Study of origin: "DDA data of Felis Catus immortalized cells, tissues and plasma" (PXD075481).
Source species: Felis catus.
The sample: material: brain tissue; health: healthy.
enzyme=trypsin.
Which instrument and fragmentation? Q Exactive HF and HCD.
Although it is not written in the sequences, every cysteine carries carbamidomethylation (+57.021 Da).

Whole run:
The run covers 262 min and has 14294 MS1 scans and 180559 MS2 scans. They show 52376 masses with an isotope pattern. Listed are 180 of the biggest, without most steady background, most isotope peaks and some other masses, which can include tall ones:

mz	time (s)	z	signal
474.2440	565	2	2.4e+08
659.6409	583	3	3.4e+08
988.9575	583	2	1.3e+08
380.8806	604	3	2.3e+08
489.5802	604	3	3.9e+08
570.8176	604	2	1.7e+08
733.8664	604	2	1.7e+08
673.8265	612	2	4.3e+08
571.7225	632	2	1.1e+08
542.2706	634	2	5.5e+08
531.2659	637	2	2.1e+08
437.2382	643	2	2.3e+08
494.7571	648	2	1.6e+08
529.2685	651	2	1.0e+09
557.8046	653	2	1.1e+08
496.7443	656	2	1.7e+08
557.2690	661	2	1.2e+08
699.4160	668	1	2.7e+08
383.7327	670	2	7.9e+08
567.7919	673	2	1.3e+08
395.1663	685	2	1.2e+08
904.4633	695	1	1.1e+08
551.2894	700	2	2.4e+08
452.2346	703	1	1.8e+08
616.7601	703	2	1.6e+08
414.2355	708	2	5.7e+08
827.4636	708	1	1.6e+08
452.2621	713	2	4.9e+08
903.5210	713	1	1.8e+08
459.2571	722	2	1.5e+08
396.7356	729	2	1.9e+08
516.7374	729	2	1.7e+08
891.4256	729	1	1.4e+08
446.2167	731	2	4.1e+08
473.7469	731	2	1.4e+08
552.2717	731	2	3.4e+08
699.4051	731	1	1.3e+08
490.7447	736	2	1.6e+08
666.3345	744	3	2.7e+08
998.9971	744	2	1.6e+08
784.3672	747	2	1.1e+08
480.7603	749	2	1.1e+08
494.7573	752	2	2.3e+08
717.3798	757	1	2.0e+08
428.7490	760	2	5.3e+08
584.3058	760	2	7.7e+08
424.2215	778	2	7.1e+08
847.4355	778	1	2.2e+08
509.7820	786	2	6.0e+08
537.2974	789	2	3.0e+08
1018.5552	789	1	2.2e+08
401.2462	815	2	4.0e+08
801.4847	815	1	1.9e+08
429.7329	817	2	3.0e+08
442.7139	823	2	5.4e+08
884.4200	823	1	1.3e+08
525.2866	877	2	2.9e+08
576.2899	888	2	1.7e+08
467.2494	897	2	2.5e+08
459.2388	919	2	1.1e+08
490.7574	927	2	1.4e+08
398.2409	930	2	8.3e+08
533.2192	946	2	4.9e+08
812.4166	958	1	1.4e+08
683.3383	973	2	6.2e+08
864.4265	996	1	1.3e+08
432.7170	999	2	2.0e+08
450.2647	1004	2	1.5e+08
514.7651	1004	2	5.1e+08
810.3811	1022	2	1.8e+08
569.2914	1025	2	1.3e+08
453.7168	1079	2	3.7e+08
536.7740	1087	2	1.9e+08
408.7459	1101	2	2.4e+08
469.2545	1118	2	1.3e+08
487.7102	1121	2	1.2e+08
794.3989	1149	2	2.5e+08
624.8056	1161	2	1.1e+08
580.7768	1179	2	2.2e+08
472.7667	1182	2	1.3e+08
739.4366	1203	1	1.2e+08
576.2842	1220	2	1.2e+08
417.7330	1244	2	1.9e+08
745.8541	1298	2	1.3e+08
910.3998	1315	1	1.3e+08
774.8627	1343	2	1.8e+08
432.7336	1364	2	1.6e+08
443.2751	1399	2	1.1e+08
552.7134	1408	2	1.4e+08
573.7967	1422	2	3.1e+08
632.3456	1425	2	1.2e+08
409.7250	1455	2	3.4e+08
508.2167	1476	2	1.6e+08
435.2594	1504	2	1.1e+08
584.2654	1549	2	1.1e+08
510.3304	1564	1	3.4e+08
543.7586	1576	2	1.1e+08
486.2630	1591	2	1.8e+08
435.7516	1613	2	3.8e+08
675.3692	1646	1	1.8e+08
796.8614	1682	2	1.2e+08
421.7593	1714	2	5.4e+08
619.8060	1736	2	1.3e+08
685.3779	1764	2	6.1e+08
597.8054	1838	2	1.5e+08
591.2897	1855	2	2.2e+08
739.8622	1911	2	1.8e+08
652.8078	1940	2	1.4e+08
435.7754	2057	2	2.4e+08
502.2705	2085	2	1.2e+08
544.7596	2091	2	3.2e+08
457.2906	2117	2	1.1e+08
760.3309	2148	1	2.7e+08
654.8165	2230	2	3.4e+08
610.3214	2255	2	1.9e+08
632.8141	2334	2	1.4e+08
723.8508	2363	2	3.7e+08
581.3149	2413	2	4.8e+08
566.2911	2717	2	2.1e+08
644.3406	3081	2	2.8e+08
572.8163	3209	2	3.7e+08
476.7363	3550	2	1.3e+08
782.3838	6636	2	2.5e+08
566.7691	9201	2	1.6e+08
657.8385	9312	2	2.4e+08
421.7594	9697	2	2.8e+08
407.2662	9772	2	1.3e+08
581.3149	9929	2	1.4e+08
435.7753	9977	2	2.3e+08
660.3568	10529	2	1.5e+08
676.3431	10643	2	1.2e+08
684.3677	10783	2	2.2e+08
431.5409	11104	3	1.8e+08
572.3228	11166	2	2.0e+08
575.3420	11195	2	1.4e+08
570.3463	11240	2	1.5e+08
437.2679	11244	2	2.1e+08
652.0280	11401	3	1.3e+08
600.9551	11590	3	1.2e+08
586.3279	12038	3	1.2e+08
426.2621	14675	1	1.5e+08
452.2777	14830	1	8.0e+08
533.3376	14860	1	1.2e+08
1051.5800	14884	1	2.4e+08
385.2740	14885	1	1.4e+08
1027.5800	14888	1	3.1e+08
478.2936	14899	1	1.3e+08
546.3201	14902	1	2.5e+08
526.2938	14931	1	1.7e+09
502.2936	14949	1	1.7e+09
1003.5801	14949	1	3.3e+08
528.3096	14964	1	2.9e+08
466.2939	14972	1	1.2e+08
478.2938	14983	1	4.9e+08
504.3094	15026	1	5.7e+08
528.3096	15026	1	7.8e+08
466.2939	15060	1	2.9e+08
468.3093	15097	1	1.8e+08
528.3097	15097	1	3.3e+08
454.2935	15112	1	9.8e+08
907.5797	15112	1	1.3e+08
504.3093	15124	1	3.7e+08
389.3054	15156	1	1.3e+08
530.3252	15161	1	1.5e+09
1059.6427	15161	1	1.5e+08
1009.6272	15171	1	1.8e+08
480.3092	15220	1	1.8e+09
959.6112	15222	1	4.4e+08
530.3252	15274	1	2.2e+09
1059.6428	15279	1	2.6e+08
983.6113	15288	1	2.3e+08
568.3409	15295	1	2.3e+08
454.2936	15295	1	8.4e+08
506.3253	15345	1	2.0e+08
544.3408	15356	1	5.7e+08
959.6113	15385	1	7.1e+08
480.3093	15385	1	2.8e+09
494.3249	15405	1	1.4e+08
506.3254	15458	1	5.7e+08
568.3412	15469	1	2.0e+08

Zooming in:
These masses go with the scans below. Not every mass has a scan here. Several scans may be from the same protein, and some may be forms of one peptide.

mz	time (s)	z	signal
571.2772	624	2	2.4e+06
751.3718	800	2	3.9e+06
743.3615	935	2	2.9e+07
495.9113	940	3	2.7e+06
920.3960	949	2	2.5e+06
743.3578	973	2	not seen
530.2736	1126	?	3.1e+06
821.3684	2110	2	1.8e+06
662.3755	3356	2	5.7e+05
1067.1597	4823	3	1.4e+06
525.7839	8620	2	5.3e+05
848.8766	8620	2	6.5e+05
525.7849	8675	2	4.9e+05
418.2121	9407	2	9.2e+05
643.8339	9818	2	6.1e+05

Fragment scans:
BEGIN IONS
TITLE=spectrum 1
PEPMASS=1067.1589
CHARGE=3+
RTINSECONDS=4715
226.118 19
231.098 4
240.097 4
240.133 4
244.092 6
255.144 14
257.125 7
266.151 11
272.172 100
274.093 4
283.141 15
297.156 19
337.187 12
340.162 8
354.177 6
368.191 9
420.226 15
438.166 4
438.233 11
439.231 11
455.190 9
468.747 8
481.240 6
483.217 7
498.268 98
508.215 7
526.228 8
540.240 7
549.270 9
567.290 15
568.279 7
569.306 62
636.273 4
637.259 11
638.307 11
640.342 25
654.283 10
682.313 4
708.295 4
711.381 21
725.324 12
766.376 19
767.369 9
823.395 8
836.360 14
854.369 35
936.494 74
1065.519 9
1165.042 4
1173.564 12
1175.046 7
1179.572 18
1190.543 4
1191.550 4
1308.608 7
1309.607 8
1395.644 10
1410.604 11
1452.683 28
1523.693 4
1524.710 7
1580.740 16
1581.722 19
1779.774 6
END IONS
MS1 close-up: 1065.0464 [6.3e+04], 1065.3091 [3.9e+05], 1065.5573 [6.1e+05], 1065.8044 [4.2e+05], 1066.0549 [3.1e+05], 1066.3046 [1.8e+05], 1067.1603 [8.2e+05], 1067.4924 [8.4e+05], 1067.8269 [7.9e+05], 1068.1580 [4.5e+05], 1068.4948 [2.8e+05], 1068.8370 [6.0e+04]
Candidate peptides:
  AQDGPGQAEPPAATEAQGAGSENEPQAAAPEPR (98%)
Protein: Na(+)/H(+) exchange regulatory cofactor NHE-RF (SLC9A3R1, A0ABI8AF27)
Fragment matches: y2+ at 272.172; y4+ at 498.268; y9+ at 936.494; y5+ at 569.306; b9+ at 854.369; y14+ at 1452.683; y6+ at 640.342; y7+ at 711.381; int. PQA at 297.156; int. PQ at 226.118; y11+ at 1179.572; y16+ at 1580.740; y8++ at 420.226; int. PGQ at 283.141; b9-H2O+ at 836.360; y2-NH3+ at 255.144; b8+ at 725.324; int. PPAA at 337.187; y24++ at 1173.564; int. PPA at 266.151; int. PQAAA at 439.231; b7-NH3+ at 637.259; int. PPAAT at 438.233; b7+ at 654.283; y13+ at 1395.644; int. PQAA at 368.191; y10+ at 1065.519; y9++ at 468.747; y12+ isotope at 1309.607; b6+ at 526.228; int. GPGQ at 340.162; b6-H2O+ at 508.215; y12+ at 1308.608; int. GQA at 257.125; int. PGQAE at 483.217; y4-NH3+ at 481.240; int. PGQA at 354.177; int. QD at 244.092; int. TE at 231.098; y24-NH3++ at 1165.042; b8-NH3+ at 708.295; b13+ isotope at 1191.550; b7-H2O+ at 636.273; int. PAA at 240.133; b13+ at 1190.543; y15+ at 1523.693

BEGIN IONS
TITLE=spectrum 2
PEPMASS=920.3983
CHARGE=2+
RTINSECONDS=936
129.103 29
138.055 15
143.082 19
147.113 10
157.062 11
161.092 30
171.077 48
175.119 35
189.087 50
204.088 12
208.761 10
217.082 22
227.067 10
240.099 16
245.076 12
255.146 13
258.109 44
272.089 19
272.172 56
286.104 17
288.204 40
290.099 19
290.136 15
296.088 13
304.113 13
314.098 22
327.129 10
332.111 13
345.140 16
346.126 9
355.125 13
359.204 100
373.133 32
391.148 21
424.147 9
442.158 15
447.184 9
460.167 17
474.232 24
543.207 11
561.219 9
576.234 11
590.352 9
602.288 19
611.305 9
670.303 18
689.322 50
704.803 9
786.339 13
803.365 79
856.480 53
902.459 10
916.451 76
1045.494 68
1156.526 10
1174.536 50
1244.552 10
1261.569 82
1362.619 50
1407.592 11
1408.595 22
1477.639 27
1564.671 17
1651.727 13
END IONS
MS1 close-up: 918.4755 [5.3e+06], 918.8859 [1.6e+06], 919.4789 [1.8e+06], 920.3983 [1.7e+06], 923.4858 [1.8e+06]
Candidate peptides:
  STSSDTSEELNSQDSPR (99%)
Protein: Na(+)/H(+) exchange regulatory cofactor NHE-RF (SLC9A3R1, A0ABI8AF27)
Fragment matches: y3+ at 359.204; y11+ at 1261.569; y7+ at 803.365; y8+ at 916.451; y9+ at 1045.494; y2+ at 272.172; b2+ at 189.087; y12+ at 1362.619; y6+ at 689.322; y10+ at 1174.536; b2-H2O+ at 171.077; b3-H2O+ at 258.109; y1+ at 175.119; a2+ at 161.092; y13+ at 1477.639; y4+ at 474.232; int. DT at 217.082; int. TSSD at 391.148; int. SSD-H2O at 272.089; y5+ at 602.288; int. SSD at 290.099; y14+ at 1564.671; int. SDT-H2O at 286.104; b5-H2O+ at 460.167; b4-H2O+ at 345.140; int. SDT at 304.113; y2-NH3+ at 255.146; y7-NH3+ at 786.339; y11-NH3+ at 1244.552; y10-H2O+ at 1156.526; int. SEE at 346.126; b6-H2O+ at 561.219

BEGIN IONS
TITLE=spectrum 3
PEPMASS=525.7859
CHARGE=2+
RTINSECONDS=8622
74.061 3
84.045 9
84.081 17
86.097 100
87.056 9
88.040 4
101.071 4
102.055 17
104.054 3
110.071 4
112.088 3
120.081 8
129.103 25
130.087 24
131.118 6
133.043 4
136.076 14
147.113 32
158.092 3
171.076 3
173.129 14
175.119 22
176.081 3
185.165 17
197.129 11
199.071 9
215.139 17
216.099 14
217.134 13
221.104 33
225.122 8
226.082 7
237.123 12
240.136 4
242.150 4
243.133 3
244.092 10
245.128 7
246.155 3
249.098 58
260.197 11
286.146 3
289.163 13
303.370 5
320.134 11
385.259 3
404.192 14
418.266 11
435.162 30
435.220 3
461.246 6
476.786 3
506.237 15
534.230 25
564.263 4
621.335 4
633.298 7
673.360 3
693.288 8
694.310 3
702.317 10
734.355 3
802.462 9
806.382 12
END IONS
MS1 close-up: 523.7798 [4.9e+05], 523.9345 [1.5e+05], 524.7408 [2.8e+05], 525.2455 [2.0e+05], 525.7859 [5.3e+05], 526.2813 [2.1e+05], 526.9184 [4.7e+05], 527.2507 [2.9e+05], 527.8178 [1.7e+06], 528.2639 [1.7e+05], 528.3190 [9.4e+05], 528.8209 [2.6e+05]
Candidate peptides:
  (pyro)-QHADVVSAIK (99%)
Protein: Na(+)/H(+) exchange regulatory cofactor NHE-RF (SLC9A3R1, A0ABI8AF27)
Fragment matches: immonium L/I at 86.097; b2+ at 249.098; a2+ at 221.104; y1+ at 147.113; b4+ at 435.162; b5+ at 534.230; y1-H2O+ at 129.103; y1-NH3+ at 130.087; immonium K-NH3 at 84.081; a5+ at 506.237; y4+ at 418.266; y2+ at 260.197; b3+ at 320.134; b7-H2O+ at 702.317; y8+ at 802.462; a1+ at 84.045; b6+ at 633.298; immonium H at 110.071; immonium D at 88.040; immonium Q at 101.071

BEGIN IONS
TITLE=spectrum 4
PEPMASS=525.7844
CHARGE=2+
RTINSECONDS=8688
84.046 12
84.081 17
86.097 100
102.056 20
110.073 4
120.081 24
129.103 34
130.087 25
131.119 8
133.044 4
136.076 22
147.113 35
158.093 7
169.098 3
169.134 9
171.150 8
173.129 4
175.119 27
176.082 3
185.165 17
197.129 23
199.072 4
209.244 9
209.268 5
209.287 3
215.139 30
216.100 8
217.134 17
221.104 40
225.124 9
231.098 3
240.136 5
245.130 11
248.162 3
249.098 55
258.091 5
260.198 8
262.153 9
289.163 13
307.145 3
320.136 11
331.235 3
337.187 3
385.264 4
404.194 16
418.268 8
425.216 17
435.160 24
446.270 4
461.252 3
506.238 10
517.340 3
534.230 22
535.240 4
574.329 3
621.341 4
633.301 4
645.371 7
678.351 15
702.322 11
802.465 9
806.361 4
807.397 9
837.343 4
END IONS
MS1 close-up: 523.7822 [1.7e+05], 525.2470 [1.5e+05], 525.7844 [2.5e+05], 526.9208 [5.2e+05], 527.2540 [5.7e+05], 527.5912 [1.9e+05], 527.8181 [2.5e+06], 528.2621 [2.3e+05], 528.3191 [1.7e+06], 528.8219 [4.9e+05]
The same precursor as scan 3. Shared peaks include scan 3's b3+, b4+, b5+, b6+, y1+, y2+, y4+ and y8+.
Candidate peptides:
  (pyro)-QHADVVSAIK (99%)
Protein: Na(+)/H(+) exchange regulatory cofactor NHE-RF (SLC9A3R1, A0ABI8AF27)
Fragment matches: immonium L/I at 86.097; b2+ at 249.098; a2+ at 221.104; y1+ at 147.113; y1-H2O+ at 129.103; y1-NH3+ at 130.087; b4+ at 435.160; b5+ at 534.230; immonium K-NH3 at 84.081; a1+ at 84.046; b3+ at 320.136; b7-H2O+ at 702.322; a5+ at 506.238; y8+ at 802.465; y4+ at 418.268; y2+ at 260.198; b6+ at 633.301; immonium H at 110.073; y3+ at 331.235; y5+ at 517.340

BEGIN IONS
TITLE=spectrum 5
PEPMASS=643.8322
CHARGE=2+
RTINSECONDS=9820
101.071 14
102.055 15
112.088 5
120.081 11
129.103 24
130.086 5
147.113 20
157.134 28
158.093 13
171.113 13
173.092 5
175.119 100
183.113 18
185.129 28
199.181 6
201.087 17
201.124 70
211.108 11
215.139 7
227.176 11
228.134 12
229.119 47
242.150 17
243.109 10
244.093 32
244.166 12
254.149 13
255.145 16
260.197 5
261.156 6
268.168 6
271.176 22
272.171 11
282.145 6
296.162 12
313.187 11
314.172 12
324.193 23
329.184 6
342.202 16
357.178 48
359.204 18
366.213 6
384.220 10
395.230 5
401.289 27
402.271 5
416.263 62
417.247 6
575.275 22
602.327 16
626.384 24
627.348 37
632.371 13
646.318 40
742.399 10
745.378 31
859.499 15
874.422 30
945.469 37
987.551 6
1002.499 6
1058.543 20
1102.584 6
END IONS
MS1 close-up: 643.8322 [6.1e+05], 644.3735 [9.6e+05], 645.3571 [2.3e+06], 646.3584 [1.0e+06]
Candidate peptides:
  EVLAEVASESPR (99%)
Protein: Na(+)/H(+) exchange regulatory cofactor NHE-RF (SLC9A3R1, A0ABI8AF27)
Fragment matches: y1+ at 175.119; a2+ at 201.124; b2+ at 229.119; y6+ at 646.318; y9+ at 945.469; y7+ at 745.378; y8+ at 874.422; int. LA at 185.129; int. LA-CO at 157.134; b3-H2O+ at 324.193; y5+ at 575.275; y10+ at 1058.543; y3+ at 359.204; int. AE at 201.087; b3+ at 342.202; y2-NH3+ at 255.145; a1+ at 102.055; y1-NH3+ at 158.093; int. VA at 171.113; int. LAE at 314.172; int. LAE-H2O at 296.162; y2+ at 272.171; b2-H2O+ at 211.108; int. AE-CO at 173.092; immonium R-NH3 at 112.088; b4-H2O+ at 395.230

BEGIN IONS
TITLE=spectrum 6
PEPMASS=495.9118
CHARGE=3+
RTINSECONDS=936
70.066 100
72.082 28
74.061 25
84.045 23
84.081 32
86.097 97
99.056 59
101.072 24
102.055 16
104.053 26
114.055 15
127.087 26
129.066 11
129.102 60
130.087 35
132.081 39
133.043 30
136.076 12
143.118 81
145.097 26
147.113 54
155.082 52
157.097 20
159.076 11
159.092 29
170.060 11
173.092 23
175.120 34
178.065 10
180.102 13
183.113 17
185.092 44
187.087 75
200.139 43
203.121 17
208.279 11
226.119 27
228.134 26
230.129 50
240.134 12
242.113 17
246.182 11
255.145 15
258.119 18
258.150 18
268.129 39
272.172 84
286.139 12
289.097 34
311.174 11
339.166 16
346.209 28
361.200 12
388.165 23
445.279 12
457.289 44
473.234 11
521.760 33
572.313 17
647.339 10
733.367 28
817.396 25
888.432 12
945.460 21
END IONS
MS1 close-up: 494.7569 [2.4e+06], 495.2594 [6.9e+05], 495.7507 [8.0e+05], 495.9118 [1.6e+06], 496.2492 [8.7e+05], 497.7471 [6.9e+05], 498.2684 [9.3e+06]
Candidate peptides:
  (ac)-AATASPGAGGMDGKPR (99%)
Protein: Solute carrier family 25 member 11 (SLC25A11, A0ABI7ZSS2)
Fragment matches: immonium P at 70.066; y2+ at 272.172; b2+ at 185.092; y4+ at 457.289; b3-H2O+ at 268.129; y1+ at 175.120; y11++ at 521.760; immonium K-NH3 at 84.081; int. PGA at 226.119; immonium M at 104.053; immonium T at 74.061; y8+ at 817.396; y10+ at 945.460; a2+ at 157.097; int. SPG at 242.113; y5+ at 572.313; b4-H2O+ at 339.166; y2-NH3+ at 255.145; b1+ at 114.055; b3+ at 286.139; y9+ at 888.432; y10++ at 473.234

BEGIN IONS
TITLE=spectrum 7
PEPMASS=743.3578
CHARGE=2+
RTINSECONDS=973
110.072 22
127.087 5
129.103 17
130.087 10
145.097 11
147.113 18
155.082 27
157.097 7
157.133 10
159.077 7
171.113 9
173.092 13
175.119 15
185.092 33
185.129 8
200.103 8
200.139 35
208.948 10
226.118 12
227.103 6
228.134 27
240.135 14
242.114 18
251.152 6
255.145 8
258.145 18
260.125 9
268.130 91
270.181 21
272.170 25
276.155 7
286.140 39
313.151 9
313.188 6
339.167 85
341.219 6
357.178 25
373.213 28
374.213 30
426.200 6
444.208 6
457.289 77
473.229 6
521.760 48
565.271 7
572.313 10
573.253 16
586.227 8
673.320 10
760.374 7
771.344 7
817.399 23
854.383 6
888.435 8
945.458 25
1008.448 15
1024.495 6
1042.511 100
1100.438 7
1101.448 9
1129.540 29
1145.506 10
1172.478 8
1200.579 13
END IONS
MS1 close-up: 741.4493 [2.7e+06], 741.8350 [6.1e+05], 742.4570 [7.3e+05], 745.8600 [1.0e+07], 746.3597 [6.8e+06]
Same neutral mass as scan 6, in a different charge state. Recurring here: scan 6's y2+, y4+, y5+, y8+, y9+, y10+, y10++ and y11++.
Candidate peptides:
  (ac)-AATASPGAGGMDGKPR (99%)
Protein: Solute carrier family 25 member 11 (SLC25A11, A0ABI7ZSS2)
Fragment matches: y11+ at 1042.511; b3-H2O+ at 268.130; b4-H2O+ at 339.167; y4+ at 457.289; y11++ at 521.760; b3+ at 286.140; b2+ at 185.092; y12+ at 1129.540; int. PG at 155.082; y2+ at 272.170; b4+ at 357.178; y10+ at 945.458; y8+ at 817.399; int. SPG at 242.114; a3+ at 258.145; y1+ at 175.119; int. AT at 173.092; y13+ at 1200.579; int. PGA at 226.118; int. AT-CO at 145.097; y5+ at 572.313; int. TAS at 260.125; int. ASPG at 313.151; y9+ at 888.435; y2-NH3+ at 255.145; y12++ at 565.271; int. AS at 159.077; a2+ at 157.097; y7+ at 760.374; y10++ at 473.229; b5-H2O+ at 426.200; y11-H2O+ at 1024.495; b5+ at 444.208; int. PG-CO at 127.087

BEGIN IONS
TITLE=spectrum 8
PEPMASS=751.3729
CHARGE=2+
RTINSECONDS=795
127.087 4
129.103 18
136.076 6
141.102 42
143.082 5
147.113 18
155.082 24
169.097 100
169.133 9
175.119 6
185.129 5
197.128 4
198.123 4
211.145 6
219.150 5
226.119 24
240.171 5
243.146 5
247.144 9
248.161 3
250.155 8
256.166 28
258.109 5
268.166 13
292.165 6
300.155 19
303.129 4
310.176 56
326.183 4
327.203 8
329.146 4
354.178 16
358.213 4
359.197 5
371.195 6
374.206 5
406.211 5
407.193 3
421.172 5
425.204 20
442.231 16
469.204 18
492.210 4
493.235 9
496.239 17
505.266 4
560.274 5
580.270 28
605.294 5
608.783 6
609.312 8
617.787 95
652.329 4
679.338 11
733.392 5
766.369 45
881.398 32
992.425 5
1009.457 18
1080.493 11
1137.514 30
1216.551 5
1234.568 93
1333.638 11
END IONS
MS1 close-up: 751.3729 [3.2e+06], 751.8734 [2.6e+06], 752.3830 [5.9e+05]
Candidate peptides:
  APVPGAQDSVSSGSSR (99%)
Protein: Band 7 domain-containing protein (STOML2, A0ABI7WXV1)
Fragment matches: b2+ at 169.097; y13++ at 617.787; y13+ at 1234.568; y8+ at 766.369; a2+ at 141.102; y9+ at 881.398; y12+ at 1137.514; y6+ at 580.270; int. PG at 155.082; int. PGA at 226.119; y10+ at 1009.457; int. PGAQD at 469.204; int. PGAQ at 354.178; b3+ at 268.166; y7+ at 679.338; y11+ at 1080.493; y14+ at 1333.638; y5+ at 493.235; int. PV-CO at 169.133; b3-H2O+ at 250.155; y13-H2O++ at 608.783; y1+ at 175.119; y10-NH3+ at 992.425; y13-H2O+ at 1216.551; a3+ at 240.171; int. PG-CO at 127.087; int. PV at 197.128

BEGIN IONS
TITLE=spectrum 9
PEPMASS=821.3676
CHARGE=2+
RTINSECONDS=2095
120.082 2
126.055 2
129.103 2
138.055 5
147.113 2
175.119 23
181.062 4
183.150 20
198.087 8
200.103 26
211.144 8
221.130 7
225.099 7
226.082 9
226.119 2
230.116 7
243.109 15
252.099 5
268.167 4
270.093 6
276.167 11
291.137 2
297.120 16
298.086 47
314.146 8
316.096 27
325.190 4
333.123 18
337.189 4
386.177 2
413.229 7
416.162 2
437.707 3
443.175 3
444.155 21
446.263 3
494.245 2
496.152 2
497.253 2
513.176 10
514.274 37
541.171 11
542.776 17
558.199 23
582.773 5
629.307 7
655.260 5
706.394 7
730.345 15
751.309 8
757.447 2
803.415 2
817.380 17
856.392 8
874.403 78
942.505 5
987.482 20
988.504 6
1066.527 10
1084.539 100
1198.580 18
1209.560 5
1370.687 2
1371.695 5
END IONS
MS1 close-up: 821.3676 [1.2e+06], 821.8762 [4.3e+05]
Candidate peptides:
  CTAQ(-nh3)NPLGSTDTHTR (50%)
Protein: Ig-like domain-containing protein (IGSF21, A0ABI7ZHE2), if the peptide is right
Fragment matches: y10+ at 1084.539; y8+ at 874.403; y4+ at 514.274; b5+ at 558.199; y1+ at 175.119; b4+ at 444.155; int. PL-CO at 183.150; y9+ at 987.482; b3+ at 333.123; y11+ at 1198.580; y10++ at 542.776; y7+ at 817.380; int. AQ(-nh3)N at 297.120; y6+ at 730.345; y2+ at 276.167; b5-NH3+ at 541.171; y10-H2O+ at 1066.527; int. Q(-nh3)N at 226.082; y8-H2O+ at 856.392; int. PL at 211.144; int. Q(-nh3)N-CO at 198.087; b7-NH3+ at 751.309; y5+ at 629.307; y3+ at 413.229; int. NPL at 325.190; int. PLG at 268.167; y8++ at 437.707; a4+ at 416.162; y4-NH3+ at 497.253; y9++ at 494.245

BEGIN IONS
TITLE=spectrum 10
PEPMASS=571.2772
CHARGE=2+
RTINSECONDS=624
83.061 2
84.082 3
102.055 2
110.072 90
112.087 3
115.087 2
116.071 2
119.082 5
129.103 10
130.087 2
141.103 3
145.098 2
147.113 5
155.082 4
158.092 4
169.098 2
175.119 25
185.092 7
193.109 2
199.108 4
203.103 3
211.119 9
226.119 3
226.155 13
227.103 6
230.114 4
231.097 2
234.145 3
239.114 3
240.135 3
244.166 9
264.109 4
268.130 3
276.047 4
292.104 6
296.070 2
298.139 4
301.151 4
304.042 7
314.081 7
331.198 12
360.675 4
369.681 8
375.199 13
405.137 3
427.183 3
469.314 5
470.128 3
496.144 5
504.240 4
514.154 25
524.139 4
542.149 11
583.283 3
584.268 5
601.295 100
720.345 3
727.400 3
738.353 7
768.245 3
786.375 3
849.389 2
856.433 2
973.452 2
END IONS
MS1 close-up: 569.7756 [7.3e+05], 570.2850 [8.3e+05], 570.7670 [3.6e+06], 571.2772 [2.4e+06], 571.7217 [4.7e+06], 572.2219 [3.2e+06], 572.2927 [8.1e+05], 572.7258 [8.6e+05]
Candidate peptides:
  APGPAACASPSR (45%)
Protein: Voltage-dependent P/Q-type calcium channel subunit alpha (CACNA1A, A0ABI8AT10), if the peptide is right
Fragment matches: y1+ at 175.119; y1-NH3+ at 158.092; a2+ at 141.103; immonium R-NH3 at 112.087; b3+ at 226.119; b2+ at 169.098; y10+ at 973.452

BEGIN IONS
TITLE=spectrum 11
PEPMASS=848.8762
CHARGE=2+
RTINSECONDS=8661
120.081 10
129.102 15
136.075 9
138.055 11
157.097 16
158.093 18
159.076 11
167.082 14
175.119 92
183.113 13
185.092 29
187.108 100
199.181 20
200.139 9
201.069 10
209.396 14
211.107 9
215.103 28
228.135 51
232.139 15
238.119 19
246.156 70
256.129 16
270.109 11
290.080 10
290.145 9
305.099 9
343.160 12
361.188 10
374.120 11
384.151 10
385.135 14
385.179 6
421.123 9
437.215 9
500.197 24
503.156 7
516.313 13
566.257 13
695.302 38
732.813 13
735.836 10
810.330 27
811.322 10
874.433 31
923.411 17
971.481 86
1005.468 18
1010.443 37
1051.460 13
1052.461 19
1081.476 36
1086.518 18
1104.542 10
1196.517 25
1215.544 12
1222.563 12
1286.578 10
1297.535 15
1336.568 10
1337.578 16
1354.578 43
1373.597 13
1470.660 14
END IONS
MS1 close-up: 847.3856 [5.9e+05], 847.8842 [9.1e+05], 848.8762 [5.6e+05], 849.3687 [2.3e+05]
Candidate peptides:
  DVQGTDASLDEEFDR (99%)
Protein: Band 7 domain-containing protein (STOML2, A0ABI7WXV1)
Fragment matches: a2+ at 187.108; y1+ at 175.119; int. VQ at 228.135; y12+ at 1354.578; y5+ at 695.302; y8+ at 1010.443; y9+ at 1081.476; b2+ at 215.103; y6+ at 810.330; y10+ at 1196.517; y1-NH3+ at 158.093; y7+ at 923.411; y12-H2O+ isotope at 1337.578; y4+ at 566.257; y13-H2O++ at 732.813; b3+ at 343.160; int. GT at 159.076; int. DEE at 374.120; y12-H2O+ at 1336.568; immonium F at 120.081; int. VQ-CO at 200.139; y3+ at 437.215; y2+ at 290.145

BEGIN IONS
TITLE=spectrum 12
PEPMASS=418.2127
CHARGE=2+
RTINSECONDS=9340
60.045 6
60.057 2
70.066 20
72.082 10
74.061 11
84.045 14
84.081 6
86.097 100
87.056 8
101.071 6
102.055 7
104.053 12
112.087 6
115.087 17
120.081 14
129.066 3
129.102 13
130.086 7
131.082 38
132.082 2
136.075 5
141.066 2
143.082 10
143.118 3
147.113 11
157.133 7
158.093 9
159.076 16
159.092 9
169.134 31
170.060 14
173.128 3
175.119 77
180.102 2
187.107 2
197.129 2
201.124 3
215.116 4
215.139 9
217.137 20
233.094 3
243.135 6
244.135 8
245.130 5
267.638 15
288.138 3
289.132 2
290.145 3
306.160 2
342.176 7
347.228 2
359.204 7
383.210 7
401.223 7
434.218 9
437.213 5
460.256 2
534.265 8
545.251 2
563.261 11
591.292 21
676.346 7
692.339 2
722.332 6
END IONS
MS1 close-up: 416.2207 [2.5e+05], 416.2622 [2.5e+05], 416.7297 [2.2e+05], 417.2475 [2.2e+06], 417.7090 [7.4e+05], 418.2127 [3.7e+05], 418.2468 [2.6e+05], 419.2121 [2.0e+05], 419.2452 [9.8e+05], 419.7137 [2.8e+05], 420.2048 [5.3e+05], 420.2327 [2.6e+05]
Candidate peptides:
  IMMTPSR (85%)
  SALEQMR picked at isotope +1 (5%)
The evidence is split between these peptides.
Protein: Ig-like domain-containing protein (IGSF21, A0ABI7ZHE2)
Fragment matches (best match): immonium L/I at 86.097; y1+ at 175.119; y5+ at 591.292; immonium P at 70.066; a2+ at 217.137; immonium M at 104.053; immonium T at 74.061; y1-NH3+ at 158.093; y3-NH3+ at 342.176; y3+ at 359.204; immonium S at 60.045; immonium R-NH3 at 112.087; y6+ at 722.332; b2+ at 245.130; int. MT at 233.094; y4+ at 460.256

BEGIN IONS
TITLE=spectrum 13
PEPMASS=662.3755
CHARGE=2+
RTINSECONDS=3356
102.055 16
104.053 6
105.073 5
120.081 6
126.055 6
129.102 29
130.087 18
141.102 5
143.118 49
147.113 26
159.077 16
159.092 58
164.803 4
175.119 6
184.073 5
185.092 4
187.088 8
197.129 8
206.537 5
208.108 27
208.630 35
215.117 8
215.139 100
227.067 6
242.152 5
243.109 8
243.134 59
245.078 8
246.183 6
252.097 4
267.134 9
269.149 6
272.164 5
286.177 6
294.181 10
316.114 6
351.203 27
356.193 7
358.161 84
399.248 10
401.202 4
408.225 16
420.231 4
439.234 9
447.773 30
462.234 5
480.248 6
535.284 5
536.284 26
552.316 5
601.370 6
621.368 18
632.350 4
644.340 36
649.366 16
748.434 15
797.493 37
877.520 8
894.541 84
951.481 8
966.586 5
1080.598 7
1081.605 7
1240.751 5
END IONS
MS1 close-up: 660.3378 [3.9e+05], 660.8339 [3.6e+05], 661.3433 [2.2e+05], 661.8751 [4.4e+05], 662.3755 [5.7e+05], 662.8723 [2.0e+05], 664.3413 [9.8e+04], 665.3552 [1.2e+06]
Candidate peptides:
  LEDAPPVNQLVK picked at isotope +1 (99%)
Protein: Nitric oxide synthase 1 (NOS1, A0ABI7Z2C3)
Fragment matches: a2+ at 215.139; y8+ at 894.541; b3+ at 358.161; b2+ at 243.134; y7+ at 797.493; y8++ at 447.773; y1-H2O+ at 129.102; int. PPVNQ at 536.284; y1+ at 147.113; y1-NH3+ at 130.087; immonium E at 102.055; int. PPVNQL at 649.366; int. PPVN at 408.225; y7++ at 399.248; int. PPV at 294.181; int. ED at 245.078; y8-NH3+ at 877.520; int. PV at 197.129; int. NQ at 243.109; y10+ isotope at 1081.605; y10+ at 1080.598; int. NQL at 356.193; y5+ at 601.370; int. EDA at 316.114; int. ED-H2O at 227.067; y2+ at 246.183; int. PVNQL at 552.316; int. QL at 242.152

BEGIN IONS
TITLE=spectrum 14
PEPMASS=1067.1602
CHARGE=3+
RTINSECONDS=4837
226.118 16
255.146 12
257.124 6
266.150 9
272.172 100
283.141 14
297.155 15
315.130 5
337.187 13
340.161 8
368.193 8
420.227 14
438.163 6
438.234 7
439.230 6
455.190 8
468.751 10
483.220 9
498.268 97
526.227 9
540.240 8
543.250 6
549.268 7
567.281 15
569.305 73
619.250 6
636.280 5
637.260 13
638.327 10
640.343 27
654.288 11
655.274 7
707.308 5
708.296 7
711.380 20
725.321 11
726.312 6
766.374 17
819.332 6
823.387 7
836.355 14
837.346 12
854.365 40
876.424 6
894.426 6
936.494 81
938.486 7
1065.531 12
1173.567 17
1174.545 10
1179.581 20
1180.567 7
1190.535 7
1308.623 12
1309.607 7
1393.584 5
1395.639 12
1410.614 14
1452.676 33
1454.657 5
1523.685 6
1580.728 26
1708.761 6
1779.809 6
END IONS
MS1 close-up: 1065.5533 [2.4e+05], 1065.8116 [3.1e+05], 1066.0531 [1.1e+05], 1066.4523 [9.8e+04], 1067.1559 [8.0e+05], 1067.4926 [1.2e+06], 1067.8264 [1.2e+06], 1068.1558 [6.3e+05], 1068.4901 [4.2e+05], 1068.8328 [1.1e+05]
The same precursor as scan 1, but 2 min later. The peaks in common include that scan's y10+, y11+, y12+, y13+, y14+, y15+, y16+ and y24++.
Candidate peptides:
  AQDGPGQAEPPAATEAQGAGSENEPQAAAPEPR (99%)
Protein: Na(+)/H(+) exchange regulatory cofactor NHE-RF (SLC9A3R1, A0ABI8AF27)
Fragment matches: y2+ at 272.172; y4+ at 498.268; y9+ at 936.494; y5+ at 569.305; b9+ at 854.365; y14+ at 1452.676; y6+ at 640.343; y16+ at 1580.728; y7+ at 711.380; y11+ at 1179.581; y24++ at 1173.567; int. PQ at 226.118; int. PQA at 297.155; int. PPAATE at 567.281; int. PGQ at 283.141; b9-H2O+ at 836.355; y8++ at 420.227; int. PPAA at 337.187; b7-NH3+ at 637.260; y2-NH3+ at 255.146; b9-NH3+ at 837.346; y12+ at 1308.623; y13+ at 1395.639; y10+ at 1065.531; b8+ at 725.321; b7+ at 654.288; y9++ at 468.751; int. PGQAE at 483.220; b6+ at 526.227; int. PPA at 266.150; int. GPGQ at 340.161; int. PQAA at 368.193; b8-NH3+ at 708.296; int. PPAAT at 438.234; b13+ at 1190.535; y15+ at 1523.685; y17+ at 1708.761; y18+ at 1779.809; int. PQAAA at 439.230; int. GQA at 257.124; b8-H2O+ at 707.308; b7-H2O+ at 636.280; b3+ at 315.130

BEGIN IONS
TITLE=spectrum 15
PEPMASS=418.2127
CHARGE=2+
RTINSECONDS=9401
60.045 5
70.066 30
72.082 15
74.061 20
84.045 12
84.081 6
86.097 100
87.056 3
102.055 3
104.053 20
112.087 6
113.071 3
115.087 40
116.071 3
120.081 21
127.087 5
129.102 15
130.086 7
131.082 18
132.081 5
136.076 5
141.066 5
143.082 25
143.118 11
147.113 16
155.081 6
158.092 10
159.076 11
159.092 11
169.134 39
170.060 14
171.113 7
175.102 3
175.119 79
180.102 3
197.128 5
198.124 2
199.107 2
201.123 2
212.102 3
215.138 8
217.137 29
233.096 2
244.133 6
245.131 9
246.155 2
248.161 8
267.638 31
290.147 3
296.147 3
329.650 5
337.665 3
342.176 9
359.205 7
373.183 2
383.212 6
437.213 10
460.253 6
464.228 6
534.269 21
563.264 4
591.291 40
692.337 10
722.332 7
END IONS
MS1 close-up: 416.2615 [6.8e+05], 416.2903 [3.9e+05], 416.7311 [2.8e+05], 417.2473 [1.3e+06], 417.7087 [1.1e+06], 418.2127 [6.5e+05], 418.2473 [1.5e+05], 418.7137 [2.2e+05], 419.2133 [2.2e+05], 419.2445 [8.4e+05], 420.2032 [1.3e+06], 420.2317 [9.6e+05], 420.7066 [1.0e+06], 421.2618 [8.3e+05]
Candidate peptides:
  AATGPFDR picked at isotope +1 (85%)
  IMMTPSR (10%)
The evidence is split between these peptides.
Protein: Tropomodulin 2 (NANS, A0ABI7ZPZ1)
Fragment matches (best match): y1+ at 175.119; y5+ at 591.291; a2+ at 115.087; y4++ at 267.638; immonium P at 70.066; b2+ at 143.082; y4+ at 534.269; immonium F at 120.081; immonium T at 74.061; int. TG-CO at 131.082; int. TG at 159.076; y1-NH3+ at 158.092; y3+ at 437.213; y6+ at 692.337; int. PF at 245.131; int. GP at 155.081; immonium R-NH3 at 112.087; b3+ at 244.133; int. GP-CO at 127.087; int. TG-H2O at 141.066; y5++ at 296.147; y6-H2O++ at 337.665; y2+ at 290.147; y7-H2O++ at 373.183

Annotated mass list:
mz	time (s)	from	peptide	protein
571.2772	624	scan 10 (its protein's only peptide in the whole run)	APGPAACASPSR (only a guess)	CACNA1A, if the peptide is right (rests on one peptide)
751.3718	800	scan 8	APVPGAQDSVSSGSSR	STOML2
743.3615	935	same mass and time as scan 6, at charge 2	(ac)-AATASPGAGGMDGKPR	SLC25A11
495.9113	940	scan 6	(ac)-AATASPGAGGMDGKPR	SLC25A11
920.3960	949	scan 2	STSSDTSEELNSQDSPR	SLC9A3R1
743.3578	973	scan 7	(ac)-AATASPGAGGMDGKPR	SLC25A11
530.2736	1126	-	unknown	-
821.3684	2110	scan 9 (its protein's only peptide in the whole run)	CTAQ(-nh3)NPLGSTDTHTR (only a guess)	IGSF21, if the peptide is right (rests on one peptide)
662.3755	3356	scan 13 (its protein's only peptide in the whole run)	LEDAPPVNQLVK picked at isotope +1	NOS1 (rests on one peptide)
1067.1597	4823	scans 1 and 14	AQDGPGQAEPPAATEAQGAGSENEPQAAAPEPR	SLC9A3R1
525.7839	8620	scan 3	(pyro)-QHADVVSAIK	SLC9A3R1
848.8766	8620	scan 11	DVQGTDASLDEEFDR	STOML2
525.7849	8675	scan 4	(pyro)-QHADVVSAIK	SLC9A3R1
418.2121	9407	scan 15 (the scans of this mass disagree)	AATGPFDR picked at isotope +1	NANS
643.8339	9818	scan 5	EVLAEVASESPR	SLC9A3R1

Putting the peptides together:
- Scans 1, 2, 3, 4, 5 and 14: 4 peptides of Na(+)/H(+) exchange regulatory cofactor NHE-RF (SLC9A3R1, A0ABI8AF27). These scans cover residues 113-145, 218-227, 278-289 and 295-311 of its 366 residues.
- Scans 8 and 11: 2 peptides of Band 7 domain-containing protein (STOML2, A0ABI7WXV1). These scans cover residues 391-421 of its 425 residues.